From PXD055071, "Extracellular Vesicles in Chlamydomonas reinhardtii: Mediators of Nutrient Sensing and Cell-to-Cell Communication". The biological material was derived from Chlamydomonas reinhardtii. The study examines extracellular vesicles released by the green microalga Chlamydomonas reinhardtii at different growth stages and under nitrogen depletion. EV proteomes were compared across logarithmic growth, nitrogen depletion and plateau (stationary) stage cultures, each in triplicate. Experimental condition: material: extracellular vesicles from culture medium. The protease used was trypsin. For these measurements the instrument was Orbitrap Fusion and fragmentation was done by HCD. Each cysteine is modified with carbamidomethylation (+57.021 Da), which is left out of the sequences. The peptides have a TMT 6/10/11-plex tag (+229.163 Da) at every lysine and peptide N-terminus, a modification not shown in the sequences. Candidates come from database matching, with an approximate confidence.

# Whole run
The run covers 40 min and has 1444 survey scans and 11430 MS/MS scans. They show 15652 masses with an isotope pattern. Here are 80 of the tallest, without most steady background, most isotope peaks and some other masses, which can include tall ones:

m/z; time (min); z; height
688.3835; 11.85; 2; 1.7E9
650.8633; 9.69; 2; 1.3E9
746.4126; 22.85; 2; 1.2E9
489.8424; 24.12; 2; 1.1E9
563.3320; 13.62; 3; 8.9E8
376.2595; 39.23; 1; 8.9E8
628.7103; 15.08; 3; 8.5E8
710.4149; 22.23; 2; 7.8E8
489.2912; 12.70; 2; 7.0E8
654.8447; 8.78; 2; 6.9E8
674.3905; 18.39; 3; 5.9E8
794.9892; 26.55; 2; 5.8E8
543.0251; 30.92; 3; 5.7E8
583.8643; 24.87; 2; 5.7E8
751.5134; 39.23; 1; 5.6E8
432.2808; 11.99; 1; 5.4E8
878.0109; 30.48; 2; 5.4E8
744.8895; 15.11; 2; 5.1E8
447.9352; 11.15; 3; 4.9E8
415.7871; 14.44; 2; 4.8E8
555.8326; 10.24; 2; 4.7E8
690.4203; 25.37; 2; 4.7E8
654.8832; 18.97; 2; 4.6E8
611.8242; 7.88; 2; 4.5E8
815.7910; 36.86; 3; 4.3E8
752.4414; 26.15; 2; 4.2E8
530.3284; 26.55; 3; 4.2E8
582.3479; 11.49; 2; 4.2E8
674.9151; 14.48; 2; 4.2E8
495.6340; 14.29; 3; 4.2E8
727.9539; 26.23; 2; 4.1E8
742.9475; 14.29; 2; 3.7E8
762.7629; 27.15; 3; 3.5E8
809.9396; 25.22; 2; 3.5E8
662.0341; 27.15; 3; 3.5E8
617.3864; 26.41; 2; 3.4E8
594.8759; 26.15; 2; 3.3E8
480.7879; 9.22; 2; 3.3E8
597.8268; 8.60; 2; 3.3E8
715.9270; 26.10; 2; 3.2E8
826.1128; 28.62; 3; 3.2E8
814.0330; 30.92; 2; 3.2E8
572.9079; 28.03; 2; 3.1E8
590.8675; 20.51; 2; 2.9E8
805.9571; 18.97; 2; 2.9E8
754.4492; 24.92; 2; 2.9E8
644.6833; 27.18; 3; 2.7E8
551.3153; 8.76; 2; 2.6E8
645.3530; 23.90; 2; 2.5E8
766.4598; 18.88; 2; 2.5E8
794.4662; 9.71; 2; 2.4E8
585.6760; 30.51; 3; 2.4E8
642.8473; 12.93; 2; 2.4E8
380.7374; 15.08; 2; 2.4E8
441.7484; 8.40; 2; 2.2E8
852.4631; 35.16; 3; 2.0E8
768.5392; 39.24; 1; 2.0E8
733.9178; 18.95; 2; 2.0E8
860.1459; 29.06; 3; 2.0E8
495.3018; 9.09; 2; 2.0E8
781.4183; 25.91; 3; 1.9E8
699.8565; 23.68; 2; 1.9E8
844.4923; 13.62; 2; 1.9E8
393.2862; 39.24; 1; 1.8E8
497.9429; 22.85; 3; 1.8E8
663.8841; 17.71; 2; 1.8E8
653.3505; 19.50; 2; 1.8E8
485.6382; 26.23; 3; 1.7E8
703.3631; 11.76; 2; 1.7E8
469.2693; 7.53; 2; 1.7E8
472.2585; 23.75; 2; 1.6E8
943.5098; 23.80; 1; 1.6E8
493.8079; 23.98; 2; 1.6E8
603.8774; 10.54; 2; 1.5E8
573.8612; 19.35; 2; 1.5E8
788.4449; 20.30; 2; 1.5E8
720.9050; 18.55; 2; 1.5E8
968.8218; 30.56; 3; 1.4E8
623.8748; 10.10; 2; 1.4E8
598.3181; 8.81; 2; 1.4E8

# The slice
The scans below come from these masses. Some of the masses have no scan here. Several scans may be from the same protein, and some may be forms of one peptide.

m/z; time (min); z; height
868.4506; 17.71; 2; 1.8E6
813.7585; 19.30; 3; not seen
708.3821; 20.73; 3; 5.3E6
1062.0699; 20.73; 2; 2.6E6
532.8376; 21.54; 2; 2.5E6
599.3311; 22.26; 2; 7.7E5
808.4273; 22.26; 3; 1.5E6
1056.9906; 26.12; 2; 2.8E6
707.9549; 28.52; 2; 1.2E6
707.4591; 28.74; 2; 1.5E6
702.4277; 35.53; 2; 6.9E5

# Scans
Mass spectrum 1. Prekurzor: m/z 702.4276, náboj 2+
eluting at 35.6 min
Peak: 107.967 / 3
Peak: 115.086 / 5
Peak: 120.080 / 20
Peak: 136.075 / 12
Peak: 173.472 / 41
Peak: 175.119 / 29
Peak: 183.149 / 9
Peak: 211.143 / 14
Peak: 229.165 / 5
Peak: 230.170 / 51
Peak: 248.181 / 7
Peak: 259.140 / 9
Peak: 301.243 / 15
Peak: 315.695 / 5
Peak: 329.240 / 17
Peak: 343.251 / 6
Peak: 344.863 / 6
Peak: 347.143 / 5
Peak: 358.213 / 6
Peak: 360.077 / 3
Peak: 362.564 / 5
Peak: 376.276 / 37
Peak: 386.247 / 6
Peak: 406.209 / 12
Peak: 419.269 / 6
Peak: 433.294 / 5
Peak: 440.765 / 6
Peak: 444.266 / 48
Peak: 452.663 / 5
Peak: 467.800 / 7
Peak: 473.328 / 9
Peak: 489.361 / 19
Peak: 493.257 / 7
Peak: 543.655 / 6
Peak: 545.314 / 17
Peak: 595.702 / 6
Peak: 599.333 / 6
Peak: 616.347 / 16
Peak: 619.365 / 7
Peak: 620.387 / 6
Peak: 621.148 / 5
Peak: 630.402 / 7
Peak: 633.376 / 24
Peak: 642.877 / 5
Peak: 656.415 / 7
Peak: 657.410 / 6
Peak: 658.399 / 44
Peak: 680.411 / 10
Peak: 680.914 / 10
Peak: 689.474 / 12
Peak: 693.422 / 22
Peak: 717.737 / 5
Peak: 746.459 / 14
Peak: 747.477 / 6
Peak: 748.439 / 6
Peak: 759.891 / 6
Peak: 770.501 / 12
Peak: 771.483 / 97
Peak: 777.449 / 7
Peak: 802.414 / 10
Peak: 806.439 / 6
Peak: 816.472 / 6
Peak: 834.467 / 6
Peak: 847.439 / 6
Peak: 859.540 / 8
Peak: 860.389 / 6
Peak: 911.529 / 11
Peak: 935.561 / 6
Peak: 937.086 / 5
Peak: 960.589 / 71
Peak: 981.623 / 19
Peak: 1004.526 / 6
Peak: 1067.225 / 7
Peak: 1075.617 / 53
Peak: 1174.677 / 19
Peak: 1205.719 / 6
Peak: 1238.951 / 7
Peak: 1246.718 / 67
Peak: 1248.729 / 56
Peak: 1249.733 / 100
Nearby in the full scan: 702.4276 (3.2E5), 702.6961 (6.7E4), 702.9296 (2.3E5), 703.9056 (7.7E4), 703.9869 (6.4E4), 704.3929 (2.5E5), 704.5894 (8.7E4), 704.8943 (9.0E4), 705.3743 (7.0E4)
Match: VDTLLPLFTR, 99%
From: Uncharacterized protein (CHLRE_06g291850v5, A0A2K3DQB9)
Annotation: b5 at 771.48; y8 at 960.59; y9 at 1075.62; whole tag at 230.17; b2 at 444.27; b4 at 658.40; y1 at 175.12; y5 at 633.38; precursor-H2O 2+ at 693.42; imm. F at 120.08; b7 at 981.62; b1 at 329.24; b3 at 545.31; y5-NH3 at 616.35; a1 at 301.24; internal-LP at 211.14; y6 at 746.46; y3-NH3 at 406.21; y2-NH3 at 259.14; internal-LP-CO at 183.15; y7 at 859.54; a4 at 630.40; internal-PLF at 358.21

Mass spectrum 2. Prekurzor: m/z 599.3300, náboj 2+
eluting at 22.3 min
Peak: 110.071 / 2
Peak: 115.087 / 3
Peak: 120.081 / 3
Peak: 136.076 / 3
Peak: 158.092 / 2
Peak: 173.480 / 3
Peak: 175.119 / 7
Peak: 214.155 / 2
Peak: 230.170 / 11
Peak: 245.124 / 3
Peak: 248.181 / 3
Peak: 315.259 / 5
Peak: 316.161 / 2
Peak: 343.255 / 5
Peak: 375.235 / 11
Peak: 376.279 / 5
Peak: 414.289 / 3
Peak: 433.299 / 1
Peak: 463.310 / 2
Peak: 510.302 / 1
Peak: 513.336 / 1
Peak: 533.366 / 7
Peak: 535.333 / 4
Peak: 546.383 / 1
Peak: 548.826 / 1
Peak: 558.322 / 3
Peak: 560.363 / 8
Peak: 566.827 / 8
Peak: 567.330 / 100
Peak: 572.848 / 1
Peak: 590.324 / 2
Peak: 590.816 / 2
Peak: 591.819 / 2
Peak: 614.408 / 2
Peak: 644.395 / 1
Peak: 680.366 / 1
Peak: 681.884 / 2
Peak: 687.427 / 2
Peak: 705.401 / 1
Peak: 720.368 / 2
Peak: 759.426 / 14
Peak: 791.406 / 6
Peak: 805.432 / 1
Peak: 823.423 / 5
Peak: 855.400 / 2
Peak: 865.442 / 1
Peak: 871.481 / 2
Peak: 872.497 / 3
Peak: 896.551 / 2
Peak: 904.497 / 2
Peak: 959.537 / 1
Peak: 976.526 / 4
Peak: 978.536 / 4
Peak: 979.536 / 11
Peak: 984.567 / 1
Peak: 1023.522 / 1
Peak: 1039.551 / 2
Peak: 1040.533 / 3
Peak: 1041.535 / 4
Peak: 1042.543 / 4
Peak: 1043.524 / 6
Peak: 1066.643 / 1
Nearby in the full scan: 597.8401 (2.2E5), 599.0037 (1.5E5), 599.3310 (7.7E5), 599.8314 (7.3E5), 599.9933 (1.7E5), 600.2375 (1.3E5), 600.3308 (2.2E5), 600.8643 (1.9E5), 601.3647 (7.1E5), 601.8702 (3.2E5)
Match: IAFM[+15.9949]DLSR, 45% / none of these, 55%
From: Peptidase S8/S53 domain-containing protein (CHLRE_19g750447v5, A0A2K3CND5), if the peptide is right
Annotation: precursor-CH4SO 2+ at 567.33; b5-CH4SO at 759.43; whole tag at 230.17; y3 at 375.24; a3 at 533.37; y1 at 175.12; y7-CH4SO at 791.41; b1 at 343.26; a1 at 315.26; b5 at 823.42; y2-NH3 at 245.12; imm. F at 120.08; b2 at 414.29; y7 at 855.40; y1-NH3 at 158.09; precursor-NH3 2+ at 590.82; y6-CH4SO at 720.37; precursor-H2O 2+ at 590.32; b7-CH4SO at 959.54; b4-CH4SO at 644.40

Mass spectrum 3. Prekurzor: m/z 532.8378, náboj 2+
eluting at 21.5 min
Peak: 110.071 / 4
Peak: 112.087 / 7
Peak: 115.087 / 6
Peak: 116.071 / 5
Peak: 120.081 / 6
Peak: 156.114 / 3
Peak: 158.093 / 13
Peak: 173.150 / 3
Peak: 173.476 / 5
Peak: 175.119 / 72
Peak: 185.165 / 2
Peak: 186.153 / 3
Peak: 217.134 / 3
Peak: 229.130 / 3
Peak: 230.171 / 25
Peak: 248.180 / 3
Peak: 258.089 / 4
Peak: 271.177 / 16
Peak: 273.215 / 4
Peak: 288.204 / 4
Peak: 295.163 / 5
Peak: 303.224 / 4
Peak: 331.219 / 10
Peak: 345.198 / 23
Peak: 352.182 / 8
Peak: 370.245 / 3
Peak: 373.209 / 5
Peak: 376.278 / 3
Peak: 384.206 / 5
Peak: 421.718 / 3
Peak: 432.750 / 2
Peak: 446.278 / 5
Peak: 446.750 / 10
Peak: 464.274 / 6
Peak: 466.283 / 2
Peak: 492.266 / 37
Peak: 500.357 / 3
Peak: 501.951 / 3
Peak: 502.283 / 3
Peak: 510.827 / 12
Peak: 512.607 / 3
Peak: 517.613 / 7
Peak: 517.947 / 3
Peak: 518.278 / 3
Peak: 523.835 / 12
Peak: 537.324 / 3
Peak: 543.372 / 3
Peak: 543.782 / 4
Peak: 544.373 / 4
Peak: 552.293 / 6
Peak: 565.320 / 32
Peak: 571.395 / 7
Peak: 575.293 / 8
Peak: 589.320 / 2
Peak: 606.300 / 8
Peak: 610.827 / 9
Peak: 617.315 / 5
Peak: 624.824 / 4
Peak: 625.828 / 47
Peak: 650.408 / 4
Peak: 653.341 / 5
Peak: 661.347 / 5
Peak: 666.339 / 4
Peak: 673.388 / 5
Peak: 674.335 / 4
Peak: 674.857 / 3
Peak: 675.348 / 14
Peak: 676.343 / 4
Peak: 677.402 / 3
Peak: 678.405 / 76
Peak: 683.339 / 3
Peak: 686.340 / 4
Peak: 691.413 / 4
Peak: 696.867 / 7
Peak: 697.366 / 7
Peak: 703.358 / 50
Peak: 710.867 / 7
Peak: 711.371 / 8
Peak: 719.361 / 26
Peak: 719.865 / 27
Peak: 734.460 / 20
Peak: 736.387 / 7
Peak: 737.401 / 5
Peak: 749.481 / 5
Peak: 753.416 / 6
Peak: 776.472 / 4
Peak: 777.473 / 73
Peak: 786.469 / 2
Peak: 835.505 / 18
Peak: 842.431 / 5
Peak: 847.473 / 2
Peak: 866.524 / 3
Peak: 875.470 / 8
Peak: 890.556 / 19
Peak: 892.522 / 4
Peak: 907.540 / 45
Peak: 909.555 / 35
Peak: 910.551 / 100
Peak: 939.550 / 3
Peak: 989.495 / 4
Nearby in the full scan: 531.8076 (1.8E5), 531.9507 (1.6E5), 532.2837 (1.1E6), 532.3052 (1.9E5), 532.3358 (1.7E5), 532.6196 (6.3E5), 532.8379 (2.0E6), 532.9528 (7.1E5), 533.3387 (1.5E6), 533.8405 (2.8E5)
Match: TYALVIR, 99%
From: Amine oxidase (CHLRE_13g572750v5, A0A2K3CZT6)
Annotation: b4 at 678.41; b5 at 777.47; y1 at 175.12; b3 at 565.32; whole tag at 230.17; y6 at 734.46; b6 at 890.56; y2-NH3 at 271.18; y1-NH3 at 158.09; precursor-H2O 2+ at 523.84; b1 at 331.22; imm. R-NH3 at 112.09; y5 at 571.40; a5 at 749.48; a1 at 303.22; y2 at 288.20; a4 at 650.41; y3-NH3 at 370.25; y4 at 500.36; a3 at 537.32; a2 at 466.28

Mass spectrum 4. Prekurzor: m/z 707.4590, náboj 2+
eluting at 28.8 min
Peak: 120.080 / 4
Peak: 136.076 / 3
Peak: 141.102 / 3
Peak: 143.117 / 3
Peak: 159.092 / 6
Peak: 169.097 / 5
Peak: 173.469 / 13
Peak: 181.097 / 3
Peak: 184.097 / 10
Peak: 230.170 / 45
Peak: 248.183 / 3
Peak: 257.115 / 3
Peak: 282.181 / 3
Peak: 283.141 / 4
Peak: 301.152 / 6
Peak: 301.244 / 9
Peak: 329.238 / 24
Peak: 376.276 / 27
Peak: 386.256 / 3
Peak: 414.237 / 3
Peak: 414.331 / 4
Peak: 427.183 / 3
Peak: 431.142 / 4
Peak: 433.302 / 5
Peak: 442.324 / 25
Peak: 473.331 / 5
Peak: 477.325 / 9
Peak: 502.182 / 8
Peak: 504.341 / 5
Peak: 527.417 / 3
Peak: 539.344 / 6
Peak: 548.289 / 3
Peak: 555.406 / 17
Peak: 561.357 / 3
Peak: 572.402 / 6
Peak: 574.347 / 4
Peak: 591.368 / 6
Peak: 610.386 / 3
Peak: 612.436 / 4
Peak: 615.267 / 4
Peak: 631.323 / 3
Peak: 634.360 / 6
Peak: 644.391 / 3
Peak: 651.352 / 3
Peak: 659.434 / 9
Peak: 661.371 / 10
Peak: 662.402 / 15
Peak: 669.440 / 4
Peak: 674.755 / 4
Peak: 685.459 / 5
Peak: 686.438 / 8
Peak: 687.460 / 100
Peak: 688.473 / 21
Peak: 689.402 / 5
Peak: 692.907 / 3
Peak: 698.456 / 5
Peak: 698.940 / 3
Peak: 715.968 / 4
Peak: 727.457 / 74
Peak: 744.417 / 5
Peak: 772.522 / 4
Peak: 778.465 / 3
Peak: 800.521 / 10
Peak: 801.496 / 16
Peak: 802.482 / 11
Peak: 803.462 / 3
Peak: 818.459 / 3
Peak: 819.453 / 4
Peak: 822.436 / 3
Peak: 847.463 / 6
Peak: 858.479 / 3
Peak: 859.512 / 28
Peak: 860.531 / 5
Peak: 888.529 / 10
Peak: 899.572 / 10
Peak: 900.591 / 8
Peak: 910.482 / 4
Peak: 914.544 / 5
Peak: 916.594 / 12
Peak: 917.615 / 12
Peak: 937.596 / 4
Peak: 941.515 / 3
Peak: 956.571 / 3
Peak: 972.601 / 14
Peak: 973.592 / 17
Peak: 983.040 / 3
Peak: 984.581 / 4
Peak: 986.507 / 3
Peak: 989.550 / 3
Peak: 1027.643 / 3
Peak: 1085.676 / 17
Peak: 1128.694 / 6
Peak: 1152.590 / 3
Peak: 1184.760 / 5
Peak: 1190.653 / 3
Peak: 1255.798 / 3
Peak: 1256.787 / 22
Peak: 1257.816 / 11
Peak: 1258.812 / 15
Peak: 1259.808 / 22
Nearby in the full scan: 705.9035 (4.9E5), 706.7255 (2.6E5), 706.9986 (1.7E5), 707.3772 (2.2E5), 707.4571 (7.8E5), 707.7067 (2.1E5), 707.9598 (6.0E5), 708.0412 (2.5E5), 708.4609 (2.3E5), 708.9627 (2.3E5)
Match: VLIGDPLTK, 99%
From: Uncharacterized protein (CHLRE_06g291850v5, A0A2K3DQB9)
Annotation: y4 at 687.46; b5 at 727.46; whole tag at 230.17; y6 at 859.51; y1 at 376.28; b2 at 442.32; b1 at 329.24; b3 at 555.41; y8 at 1085.68; y7 at 972.60; y5 at 802.48; y2 at 477.33; a1 at 301.24; y3-H2O at 572.40; precursor-H2O 2+ at 698.46; b7 at 937.60; b4 at 612.44; a2 at 414.33; y4-H2O at 669.44; precursor-NH3 2+ at 698.94; a3 at 527.42

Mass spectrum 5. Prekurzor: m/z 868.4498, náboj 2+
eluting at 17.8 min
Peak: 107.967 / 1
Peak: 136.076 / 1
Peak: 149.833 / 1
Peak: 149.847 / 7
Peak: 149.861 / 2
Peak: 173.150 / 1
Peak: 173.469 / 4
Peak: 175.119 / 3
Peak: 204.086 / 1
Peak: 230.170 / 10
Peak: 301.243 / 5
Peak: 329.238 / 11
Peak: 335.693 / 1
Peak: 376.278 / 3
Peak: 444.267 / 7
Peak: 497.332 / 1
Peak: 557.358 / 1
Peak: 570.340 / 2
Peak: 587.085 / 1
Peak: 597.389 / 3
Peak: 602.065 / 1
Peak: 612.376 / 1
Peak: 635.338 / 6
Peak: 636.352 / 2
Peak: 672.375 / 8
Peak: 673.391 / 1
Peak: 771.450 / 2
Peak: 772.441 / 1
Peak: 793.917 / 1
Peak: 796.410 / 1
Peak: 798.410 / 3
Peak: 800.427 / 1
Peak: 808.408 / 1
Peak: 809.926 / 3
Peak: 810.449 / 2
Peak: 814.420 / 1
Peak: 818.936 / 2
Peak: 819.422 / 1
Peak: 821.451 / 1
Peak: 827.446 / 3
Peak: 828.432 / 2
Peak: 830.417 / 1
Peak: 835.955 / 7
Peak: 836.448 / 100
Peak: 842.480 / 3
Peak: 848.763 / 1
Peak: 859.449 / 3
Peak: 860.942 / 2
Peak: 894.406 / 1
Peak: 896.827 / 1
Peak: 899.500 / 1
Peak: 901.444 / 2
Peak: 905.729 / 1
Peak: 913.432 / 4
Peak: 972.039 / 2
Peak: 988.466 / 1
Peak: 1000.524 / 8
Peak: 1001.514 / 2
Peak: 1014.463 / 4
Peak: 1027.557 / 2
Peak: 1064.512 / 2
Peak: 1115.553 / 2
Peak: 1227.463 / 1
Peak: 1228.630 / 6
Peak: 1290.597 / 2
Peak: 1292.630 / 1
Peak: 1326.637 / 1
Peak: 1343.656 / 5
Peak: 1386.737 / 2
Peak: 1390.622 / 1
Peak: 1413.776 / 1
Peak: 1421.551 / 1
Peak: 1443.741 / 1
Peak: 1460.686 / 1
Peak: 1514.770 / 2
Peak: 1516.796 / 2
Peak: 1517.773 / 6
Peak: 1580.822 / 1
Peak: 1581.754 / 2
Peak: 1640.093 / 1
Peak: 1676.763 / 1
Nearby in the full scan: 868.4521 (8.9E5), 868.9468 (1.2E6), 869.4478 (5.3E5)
Match: VDLDVAGQSNSVM[+15.9949]R, 99%
From: Amine oxidase (CHLRE_13g572750v5, A0A2K3CZT6)
Annotation: precursor-CH4SO 2+ at 836.45; b1 at 329.24; whole tag at 230.17; b4 at 672.38; b2 at 444.27; b10 at 1228.63; a1 at 301.24; y13-CH4SO at 1343.66; y1 at 175.12; precursor-H2O 2+ at 859.45; b6 at 842.48; y10 at 1064.51; b8 at 1027.56; y9-CH4SO at 901.44; b5 at 771.45; y12 at 1292.63; b7 at 899.50; y13-NH3 at 1390.62; y8 at 894.41

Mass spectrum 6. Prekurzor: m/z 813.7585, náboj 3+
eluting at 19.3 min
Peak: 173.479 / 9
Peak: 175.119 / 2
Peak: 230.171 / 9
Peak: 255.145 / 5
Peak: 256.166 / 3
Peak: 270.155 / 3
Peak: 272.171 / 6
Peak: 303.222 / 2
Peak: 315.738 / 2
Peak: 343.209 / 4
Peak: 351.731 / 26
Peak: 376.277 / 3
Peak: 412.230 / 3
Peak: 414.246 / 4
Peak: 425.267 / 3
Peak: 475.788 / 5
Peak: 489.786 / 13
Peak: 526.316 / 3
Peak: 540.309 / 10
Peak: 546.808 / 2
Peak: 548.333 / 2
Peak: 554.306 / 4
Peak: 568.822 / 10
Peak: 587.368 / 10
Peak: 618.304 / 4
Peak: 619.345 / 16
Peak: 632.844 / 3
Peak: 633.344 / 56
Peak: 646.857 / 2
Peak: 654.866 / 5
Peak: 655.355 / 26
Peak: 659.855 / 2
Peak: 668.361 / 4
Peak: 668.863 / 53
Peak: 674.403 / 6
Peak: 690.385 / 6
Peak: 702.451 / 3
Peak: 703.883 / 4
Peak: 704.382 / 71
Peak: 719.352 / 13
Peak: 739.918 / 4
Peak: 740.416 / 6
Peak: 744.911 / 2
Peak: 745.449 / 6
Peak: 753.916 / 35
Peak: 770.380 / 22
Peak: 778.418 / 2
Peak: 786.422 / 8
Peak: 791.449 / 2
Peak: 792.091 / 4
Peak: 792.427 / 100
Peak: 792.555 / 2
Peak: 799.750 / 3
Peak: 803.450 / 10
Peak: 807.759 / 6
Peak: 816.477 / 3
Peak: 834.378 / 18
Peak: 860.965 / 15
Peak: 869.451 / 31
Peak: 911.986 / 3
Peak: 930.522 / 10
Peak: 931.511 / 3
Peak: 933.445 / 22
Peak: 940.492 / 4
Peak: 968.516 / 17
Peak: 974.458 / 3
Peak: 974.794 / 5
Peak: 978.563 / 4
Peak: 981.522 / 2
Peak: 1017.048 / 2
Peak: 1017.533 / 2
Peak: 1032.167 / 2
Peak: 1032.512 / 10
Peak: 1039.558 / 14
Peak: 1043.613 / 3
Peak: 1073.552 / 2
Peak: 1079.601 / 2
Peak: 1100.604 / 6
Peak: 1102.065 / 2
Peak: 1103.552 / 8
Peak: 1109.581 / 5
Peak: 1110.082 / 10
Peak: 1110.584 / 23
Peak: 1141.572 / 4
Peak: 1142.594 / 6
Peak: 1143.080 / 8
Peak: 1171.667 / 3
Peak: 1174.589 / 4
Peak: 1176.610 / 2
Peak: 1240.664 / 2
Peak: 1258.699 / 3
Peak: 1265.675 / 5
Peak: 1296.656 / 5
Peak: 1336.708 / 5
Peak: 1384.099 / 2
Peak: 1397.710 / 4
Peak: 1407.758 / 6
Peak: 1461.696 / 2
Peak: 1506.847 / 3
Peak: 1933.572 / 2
Match: KDFETGEAAVVDTGM[+15.9949]AAPR, 99%
From: Amine oxidase (CHLRE_13g572750v5, A0A2K3CZT6)
Annotation: precursor-CH4SO 3+ at 792.43; b9 2+ at 704.38; b7 2+ at 633.34; b8 2+ at 668.86; b10 2+ at 753.92; y9-CH4SO at 869.45; y7-CH4SO at 655.36; b2 2+ at 351.73; y12-CH4SO at 1110.58; y8-CH4SO at 770.38; y9 at 933.45; y8 at 834.38; y10-CH4SO at 968.52; b12 2+ at 860.97; y11-CH4SO at 1039.56; y7 at 719.35; b4 2+ at 489.79; y10 at 1032.51; b6 2+ at 568.82; b11 2+ at 803.45; b5 2+ at 540.31; whole tag at 230.17; y11 at 1103.55; b9 at 1407.76; y2 at 272.17; precursor-H2O 3+ at 807.76; y2-NH3 at 255.15; b7 at 1265.68; y14-CH4SO at 1296.66; b8 at 1336.71; y12 at 1174.59; b4 at 978.56; y6 at 618.30; y4 at 414.25; y3 at 343.21; y15-CH4SO at 1397.71; y6-CH4SO at 554.31; b3 2+ at 425.27; b2 at 702.45; y15 at 1461.70; b10-H2O 2+ at 744.91; b8-H2O 2+ at 659.86; b5 at 1079.60; y1 at 175.12

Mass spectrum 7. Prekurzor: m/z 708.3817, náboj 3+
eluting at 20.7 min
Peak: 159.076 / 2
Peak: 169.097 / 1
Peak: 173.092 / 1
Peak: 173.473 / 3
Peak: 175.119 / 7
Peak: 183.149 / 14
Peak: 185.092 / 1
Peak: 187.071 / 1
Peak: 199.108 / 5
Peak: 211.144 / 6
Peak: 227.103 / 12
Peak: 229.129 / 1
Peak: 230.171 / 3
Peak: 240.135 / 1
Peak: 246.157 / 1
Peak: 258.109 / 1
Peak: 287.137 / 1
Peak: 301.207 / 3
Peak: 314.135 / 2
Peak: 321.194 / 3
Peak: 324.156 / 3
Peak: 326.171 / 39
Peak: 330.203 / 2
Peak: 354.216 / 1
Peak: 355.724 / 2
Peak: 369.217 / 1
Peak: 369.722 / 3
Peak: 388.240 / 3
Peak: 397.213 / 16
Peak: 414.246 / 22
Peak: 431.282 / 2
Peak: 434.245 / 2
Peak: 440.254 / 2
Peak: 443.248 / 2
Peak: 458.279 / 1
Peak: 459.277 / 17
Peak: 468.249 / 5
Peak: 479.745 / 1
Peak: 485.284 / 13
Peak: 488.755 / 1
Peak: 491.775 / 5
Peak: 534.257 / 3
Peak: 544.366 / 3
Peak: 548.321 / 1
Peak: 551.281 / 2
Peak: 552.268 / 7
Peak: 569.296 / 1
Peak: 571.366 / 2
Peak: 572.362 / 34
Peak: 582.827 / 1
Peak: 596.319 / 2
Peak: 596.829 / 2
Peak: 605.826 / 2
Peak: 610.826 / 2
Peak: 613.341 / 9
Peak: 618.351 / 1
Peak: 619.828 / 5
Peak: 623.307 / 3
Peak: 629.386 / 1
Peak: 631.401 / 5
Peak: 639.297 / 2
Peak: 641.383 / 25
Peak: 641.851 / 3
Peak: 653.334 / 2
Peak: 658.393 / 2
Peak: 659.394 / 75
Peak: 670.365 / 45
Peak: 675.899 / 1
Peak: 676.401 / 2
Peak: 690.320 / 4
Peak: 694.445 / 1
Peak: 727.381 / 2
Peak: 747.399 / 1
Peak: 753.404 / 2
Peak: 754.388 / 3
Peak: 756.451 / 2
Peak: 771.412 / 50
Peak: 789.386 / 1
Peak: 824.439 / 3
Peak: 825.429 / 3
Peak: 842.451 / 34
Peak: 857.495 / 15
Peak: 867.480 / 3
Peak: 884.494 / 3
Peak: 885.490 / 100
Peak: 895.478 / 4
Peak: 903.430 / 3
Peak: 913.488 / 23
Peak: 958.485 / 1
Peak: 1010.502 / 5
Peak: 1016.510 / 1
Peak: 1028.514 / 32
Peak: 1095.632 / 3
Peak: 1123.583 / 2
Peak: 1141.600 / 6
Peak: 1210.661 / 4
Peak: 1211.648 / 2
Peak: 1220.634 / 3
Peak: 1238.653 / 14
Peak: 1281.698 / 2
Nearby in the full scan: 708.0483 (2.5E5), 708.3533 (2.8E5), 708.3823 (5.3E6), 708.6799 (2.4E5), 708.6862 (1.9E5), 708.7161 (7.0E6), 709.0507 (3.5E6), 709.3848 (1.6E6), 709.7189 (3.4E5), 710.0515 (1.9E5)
Match: ASALSPEPLDAATGQAPAAR, 99%
From: Peptidase S8/S53 domain-containing protein (CHLRE_19g750447v5, A0A2K3CND5)
Annotation: b7 at 885.49; b5 at 659.39; y8 at 771.41; y7 at 670.37; internal-PLD at 326.17; b4 at 572.36; y9 at 842.45; y11 at 1028.51; b5-H2O at 641.38; y10 at 913.49; y4 at 414.25; b3 at 459.28; a7 at 857.50; internal-PL-CO at 183.15; y13 at 1238.65; y5 at 485.28; internal-PE at 227.10; y6 at 613.34; internal-PEPLD at 552.27; y1 at 175.12; y12 at 1141.60; internal-PL at 211.14; y11-H2O at 1010.50; y13 2+ at 619.83; internal-PE-CO at 199.11; internal-PLDAA at 468.25; a5 at 631.40; y10-H2O at 895.48; b10 at 1210.66; y9-H2O at 824.44; whole tag at 230.17; b2 at 388.24; b9 at 1095.63; y8-NH3 at 754.39; y9-NH3 at 825.43; b7-H2O at 867.48; b1 at 301.21; a4 at 544.37; y13-H2O at 1220.63; internal-PEPLDA at 623.31; internal-PEP at 324.16; y13-H2O 2+ at 610.83; y7-NH3 at 653.33; y6-NH3 at 596.32; a3 at 431.28; internal-SPE at 314.14; b11 at 1281.70; y8-H2O at 753.40; b6 at 756.45; internal-SA at 159.08; y12-H2O at 1123.58; internal-APA at 240.14; internal-ALSP at 369.22; internal-DA at 187.07; internal-SP at 185.09; internal-AP at 169.10; internal-TGQ at 287.14; internal-AT at 173.09; y2 at 246.16; y2-NH3 at 229.13; internal-DAA at 258.11; internal-PLDAAT at 569.30

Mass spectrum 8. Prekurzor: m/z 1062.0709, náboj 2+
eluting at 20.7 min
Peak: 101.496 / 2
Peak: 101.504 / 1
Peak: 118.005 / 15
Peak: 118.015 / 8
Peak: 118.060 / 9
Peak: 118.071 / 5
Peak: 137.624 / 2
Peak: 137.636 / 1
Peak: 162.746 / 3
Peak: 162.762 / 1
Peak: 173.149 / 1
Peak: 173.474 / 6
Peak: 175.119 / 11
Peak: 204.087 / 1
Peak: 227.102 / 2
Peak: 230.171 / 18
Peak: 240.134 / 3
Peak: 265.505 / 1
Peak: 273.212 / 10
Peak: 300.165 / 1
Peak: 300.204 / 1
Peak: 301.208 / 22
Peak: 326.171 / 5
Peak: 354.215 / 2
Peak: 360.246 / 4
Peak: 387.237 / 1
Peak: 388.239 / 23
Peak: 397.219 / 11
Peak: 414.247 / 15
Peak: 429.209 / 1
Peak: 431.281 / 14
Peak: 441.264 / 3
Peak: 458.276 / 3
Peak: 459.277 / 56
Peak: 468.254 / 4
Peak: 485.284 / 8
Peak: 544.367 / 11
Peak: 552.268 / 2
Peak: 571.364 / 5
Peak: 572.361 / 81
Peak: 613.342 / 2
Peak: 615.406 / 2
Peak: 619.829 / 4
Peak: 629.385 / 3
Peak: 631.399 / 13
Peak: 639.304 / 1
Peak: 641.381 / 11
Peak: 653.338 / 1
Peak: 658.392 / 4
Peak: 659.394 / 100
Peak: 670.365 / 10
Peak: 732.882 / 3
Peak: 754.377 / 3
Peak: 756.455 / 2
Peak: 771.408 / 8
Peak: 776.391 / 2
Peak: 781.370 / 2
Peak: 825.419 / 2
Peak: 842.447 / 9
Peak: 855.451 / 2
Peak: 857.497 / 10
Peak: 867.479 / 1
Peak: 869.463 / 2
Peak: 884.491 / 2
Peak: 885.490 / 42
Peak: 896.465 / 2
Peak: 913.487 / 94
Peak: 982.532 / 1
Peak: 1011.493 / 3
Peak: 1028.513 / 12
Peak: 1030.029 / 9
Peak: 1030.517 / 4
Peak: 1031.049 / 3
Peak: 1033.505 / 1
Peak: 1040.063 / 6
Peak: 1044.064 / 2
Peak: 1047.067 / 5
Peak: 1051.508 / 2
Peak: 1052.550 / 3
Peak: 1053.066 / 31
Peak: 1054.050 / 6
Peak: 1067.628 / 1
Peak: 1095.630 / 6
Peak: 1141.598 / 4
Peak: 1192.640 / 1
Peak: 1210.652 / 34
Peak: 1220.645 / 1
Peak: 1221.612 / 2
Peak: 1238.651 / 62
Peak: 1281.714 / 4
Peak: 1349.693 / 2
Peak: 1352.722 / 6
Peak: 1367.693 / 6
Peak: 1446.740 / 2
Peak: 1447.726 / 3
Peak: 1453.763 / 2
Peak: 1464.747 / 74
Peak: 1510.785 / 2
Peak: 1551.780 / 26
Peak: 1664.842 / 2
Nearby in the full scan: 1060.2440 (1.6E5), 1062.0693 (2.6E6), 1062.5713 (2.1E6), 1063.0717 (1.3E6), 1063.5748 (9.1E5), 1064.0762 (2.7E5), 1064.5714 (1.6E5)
The same neutral mass as scan 7, at another charge and at about the same time. Recurring here: scan 7's y7, y8, y9, y10, y11, y12, y13 and y13 2+.
Match: ASALSPEPLDAATGQAPAAR, 99%
From: Peptidase S8/S53 domain-containing protein (CHLRE_19g750447v5, A0A2K3CND5)
Annotation: b5 at 659.39; y10 at 913.49; b4 at 572.36; y15 at 1464.75; y13 at 1238.65; b3 at 459.28; b7 at 885.49; b10 at 1210.65; precursor-H2O 2+ at 1053.07; y16 at 1551.78; b2 at 388.24; b1 at 301.21; whole tag at 230.17; y4 at 414.25; a3 at 431.28; a5 at 631.40; y11 at 1028.51; y1 at 175.12; b5-H2O at 641.38; y4-NH3 at 397.22; a4 at 544.37; a1 at 273.21; a7 at 857.50; y7 at 670.37; y9 at 842.45; y8 at 771.41; y5 at 485.28; b12 at 1352.72; b9 at 1095.63; y14 at 1367.69; internal-PLD at 326.17; y12 at 1141.60; y5-NH3 at 468.25; a2 at 360.25; y13 2+ at 619.83; y15 2+ at 732.88; b3-H2O at 441.26; internal-APA at 240.13; y15-NH3 at 1447.73; y11-NH3 at 1011.49; y6 at 613.34; internal-PEPLD at 552.27; y9-NH3 at 825.42; y14-H2O at 1349.69; b13 at 1453.76; y15-H2O at 1446.74; y10-NH3 at 896.47; internal-PE at 227.10; y16 2+ at 776.39; b14 at 1510.79; y13-H2O at 1220.65; b10-H2O at 1192.64; b7-H2O at 867.48; y7-NH3 at 653.34; a9 at 1067.63; y3-NH3 at 300.17

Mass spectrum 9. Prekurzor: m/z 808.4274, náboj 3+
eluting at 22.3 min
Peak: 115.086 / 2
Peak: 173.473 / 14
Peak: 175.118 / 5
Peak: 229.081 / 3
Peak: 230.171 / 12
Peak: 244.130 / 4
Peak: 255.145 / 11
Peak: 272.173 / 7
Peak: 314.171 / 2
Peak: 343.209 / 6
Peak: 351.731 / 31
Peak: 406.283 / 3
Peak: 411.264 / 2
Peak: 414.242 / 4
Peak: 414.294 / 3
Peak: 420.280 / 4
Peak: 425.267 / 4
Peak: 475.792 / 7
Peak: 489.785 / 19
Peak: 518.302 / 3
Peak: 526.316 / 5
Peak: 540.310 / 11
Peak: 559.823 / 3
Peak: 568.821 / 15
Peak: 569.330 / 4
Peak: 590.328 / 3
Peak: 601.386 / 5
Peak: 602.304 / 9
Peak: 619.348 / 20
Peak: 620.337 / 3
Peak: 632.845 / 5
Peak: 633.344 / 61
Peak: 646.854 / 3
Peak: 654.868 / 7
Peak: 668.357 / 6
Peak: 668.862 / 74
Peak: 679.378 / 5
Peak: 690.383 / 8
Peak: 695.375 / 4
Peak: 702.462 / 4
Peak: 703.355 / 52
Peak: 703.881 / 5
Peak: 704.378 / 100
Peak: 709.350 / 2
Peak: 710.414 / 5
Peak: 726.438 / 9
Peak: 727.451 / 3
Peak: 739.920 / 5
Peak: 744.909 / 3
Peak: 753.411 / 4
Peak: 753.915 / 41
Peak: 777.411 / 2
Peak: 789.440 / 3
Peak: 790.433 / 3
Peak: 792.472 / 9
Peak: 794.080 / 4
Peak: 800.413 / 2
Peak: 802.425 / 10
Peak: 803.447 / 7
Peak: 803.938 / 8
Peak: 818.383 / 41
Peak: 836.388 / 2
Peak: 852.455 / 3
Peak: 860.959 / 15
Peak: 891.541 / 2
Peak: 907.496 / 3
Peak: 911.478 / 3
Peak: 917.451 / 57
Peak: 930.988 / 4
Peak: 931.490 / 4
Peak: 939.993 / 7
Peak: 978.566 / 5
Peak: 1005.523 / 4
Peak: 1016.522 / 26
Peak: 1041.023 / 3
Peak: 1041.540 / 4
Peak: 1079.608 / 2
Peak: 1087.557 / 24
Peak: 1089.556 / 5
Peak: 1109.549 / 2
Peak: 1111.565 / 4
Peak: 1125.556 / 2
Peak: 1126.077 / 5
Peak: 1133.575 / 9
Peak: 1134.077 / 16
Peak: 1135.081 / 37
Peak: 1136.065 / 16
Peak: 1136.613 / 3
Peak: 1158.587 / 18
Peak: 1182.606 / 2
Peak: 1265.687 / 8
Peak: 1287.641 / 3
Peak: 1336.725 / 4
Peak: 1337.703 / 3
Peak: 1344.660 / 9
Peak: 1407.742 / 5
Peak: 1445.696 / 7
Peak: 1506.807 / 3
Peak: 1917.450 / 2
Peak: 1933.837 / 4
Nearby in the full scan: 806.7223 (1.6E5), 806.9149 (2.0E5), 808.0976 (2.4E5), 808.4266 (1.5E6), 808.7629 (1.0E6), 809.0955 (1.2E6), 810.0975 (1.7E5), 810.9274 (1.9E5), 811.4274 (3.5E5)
Relative to scan 6, this peptide measures about 15.99 Da lighter. Shared peaks include that scan's b9 2+, b10 2+, b11 2+, b12 2+, y1, y2, y3 and y4. Moved by the same mass: scan 6's y6 to 602.30, y7 to 703.36, y8 to 818.38, y9 to 917.45, y10 to 1016.52.
Match: KDFETGEAAVVDTGMAAPR, 99%
From: Amine oxidase (CHLRE_13g572750v5, A0A2K3CZT6)
Annotation: b9 2+ at 704.38; b8 2+ at 668.86; b7 2+ at 633.34; y9 at 917.45; y7 at 703.36; b10 2+ at 753.92; y8 at 818.38; b2 2+ at 351.73; y10 at 1016.52; y11 at 1087.56; b4 2+ at 489.79; y12 at 1158.59; b12 2+ at 860.96; b6 2+ at 568.82; whole tag at 230.17; y2-NH3 at 255.15; b5 2+ at 540.31; precursor-H2O 3+ at 802.43; y14 at 1344.66; y6 at 602.30; b7 at 1265.69; b14 2+ at 939.99; y2 at 272.17; b11 2+ at 803.45; y15 at 1445.70; y3 at 343.21; b9 at 1407.74; b4 at 978.57; y1 at 175.12; b3 2+ at 425.27; b14-NH3 2+ at 931.49; y4 at 414.24; b8 at 1336.73; b9-H2O 2+ at 695.38; b15 2+ at 1005.52; b2 at 702.46; b14-H2O 2+ at 930.99; b12-NH3 2+ at 852.46; b10-H2O 2+ at 744.91; b6-H2O 2+ at 559.82; y13 at 1287.64; b6 at 1136.61; b10 at 1506.81; b16 2+ at 1041.02; b13 2+ at 911.48; b5 at 1079.61; internal-VVD at 314.17

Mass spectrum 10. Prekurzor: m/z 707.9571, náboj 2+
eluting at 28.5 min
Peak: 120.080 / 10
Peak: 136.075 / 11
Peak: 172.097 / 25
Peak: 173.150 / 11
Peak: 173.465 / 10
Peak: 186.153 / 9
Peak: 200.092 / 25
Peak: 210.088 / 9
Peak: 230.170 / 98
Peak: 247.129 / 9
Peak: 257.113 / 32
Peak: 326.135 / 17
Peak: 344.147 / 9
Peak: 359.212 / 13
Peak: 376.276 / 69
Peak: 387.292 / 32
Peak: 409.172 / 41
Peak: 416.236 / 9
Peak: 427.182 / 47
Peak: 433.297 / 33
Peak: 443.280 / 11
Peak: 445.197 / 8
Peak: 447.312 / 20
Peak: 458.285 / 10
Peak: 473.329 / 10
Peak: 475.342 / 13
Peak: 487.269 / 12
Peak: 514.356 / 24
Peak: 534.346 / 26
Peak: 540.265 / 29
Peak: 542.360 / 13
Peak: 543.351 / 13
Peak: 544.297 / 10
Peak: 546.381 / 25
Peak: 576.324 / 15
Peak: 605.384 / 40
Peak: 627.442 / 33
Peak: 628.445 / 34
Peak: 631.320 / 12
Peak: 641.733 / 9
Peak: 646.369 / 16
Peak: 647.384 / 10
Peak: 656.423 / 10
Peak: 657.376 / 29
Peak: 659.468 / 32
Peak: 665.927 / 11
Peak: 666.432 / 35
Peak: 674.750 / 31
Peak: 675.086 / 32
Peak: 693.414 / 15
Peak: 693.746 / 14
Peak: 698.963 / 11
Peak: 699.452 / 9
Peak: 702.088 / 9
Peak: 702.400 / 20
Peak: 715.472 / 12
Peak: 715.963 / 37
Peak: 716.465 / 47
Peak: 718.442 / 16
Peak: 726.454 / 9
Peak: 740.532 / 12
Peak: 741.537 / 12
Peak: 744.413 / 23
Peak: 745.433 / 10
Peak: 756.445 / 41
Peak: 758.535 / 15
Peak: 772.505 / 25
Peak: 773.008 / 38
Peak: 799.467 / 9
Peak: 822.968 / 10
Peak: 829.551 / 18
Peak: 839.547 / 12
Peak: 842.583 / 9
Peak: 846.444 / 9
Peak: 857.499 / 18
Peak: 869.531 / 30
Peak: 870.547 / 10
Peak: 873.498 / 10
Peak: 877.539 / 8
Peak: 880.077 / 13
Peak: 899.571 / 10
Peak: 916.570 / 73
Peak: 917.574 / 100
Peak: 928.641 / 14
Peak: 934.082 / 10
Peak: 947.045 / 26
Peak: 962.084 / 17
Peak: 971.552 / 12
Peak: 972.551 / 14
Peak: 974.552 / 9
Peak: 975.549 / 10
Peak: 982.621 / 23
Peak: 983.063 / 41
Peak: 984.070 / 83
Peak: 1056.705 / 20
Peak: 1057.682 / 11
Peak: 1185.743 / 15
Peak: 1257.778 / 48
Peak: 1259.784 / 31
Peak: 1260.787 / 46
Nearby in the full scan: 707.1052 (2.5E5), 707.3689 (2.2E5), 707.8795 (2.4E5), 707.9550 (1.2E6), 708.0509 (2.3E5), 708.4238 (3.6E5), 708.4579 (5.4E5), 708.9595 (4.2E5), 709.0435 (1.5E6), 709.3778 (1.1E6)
Match: EGAGLVLLGK, 99%
From: Electron transfer flavoprotein subunit beta (CHLRE_12g554953v5, A0A2K3D741)
Annotation: whole tag at 230.17; y1 at 376.28; b6 at 756.45; y2 at 433.30; y4 at 659.47; b7 at 869.53; b5 at 657.38; y3 at 546.38; b8 at 982.62; y9 at 1056.71; y5 at 758.54; y7 at 928.64; b1 at 359.21; b3 at 487.27; precursor-H2O 2+ at 698.96; b4 at 544.30; precursor-NH3 2+ at 699.45; b2 at 416.24

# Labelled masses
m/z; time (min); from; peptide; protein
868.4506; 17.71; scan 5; VDLDVAGQSNSVM[+15.9949]R; Amine oxidase (A0A2K3CZT6)
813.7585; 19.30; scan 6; KDFETGEAAVVDTGM[+15.9949]AAPR; Amine oxidase (A0A2K3CZT6)
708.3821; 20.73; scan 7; ASALSPEPLDAATGQAPAAR; Peptidase S8/S53 domain-containing protein (A0A2K3CND5)
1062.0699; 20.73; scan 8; ASALSPEPLDAATGQAPAAR; Peptidase S8/S53 domain-containing protein (A0A2K3CND5)
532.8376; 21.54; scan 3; TYALVIR; Amine oxidase (A0A2K3CZT6)
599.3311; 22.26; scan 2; IAFM[+15.9949]DLSR (only a guess); Peptidase S8/S53 domain-containing protein (A0A2K3CND5), if the peptide is right
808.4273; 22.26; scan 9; KDFETGEAAVVDTGMAAPR; Amine oxidase (A0A2K3CZT6)
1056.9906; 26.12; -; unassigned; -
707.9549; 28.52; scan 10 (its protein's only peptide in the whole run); EGAGLVLLGK; Electron transfer flavoprotein subunit beta (A0A2K3D741) (rests on one peptide)
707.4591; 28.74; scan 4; VLIGDPLTK; Uncharacterized protein (A0A2K3DQB9)
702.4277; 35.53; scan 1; VDTLLPLFTR; Uncharacterized protein (A0A2K3DQB9)

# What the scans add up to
- Scans 1 and 4: 2 peptides of Uncharacterized protein (CHLRE_06g291850v5, A0A2K3DQB9). These scans cover residues 397-406 and 690-698 of its 860 residues.
- Scans 3, 5, 6 and 9: 3 peptides of Amine oxidase (CHLRE_13g572750v5, A0A2K3CZT6). These scans cover residues 551-557, 623-636 and 824-842 of its 869 residues.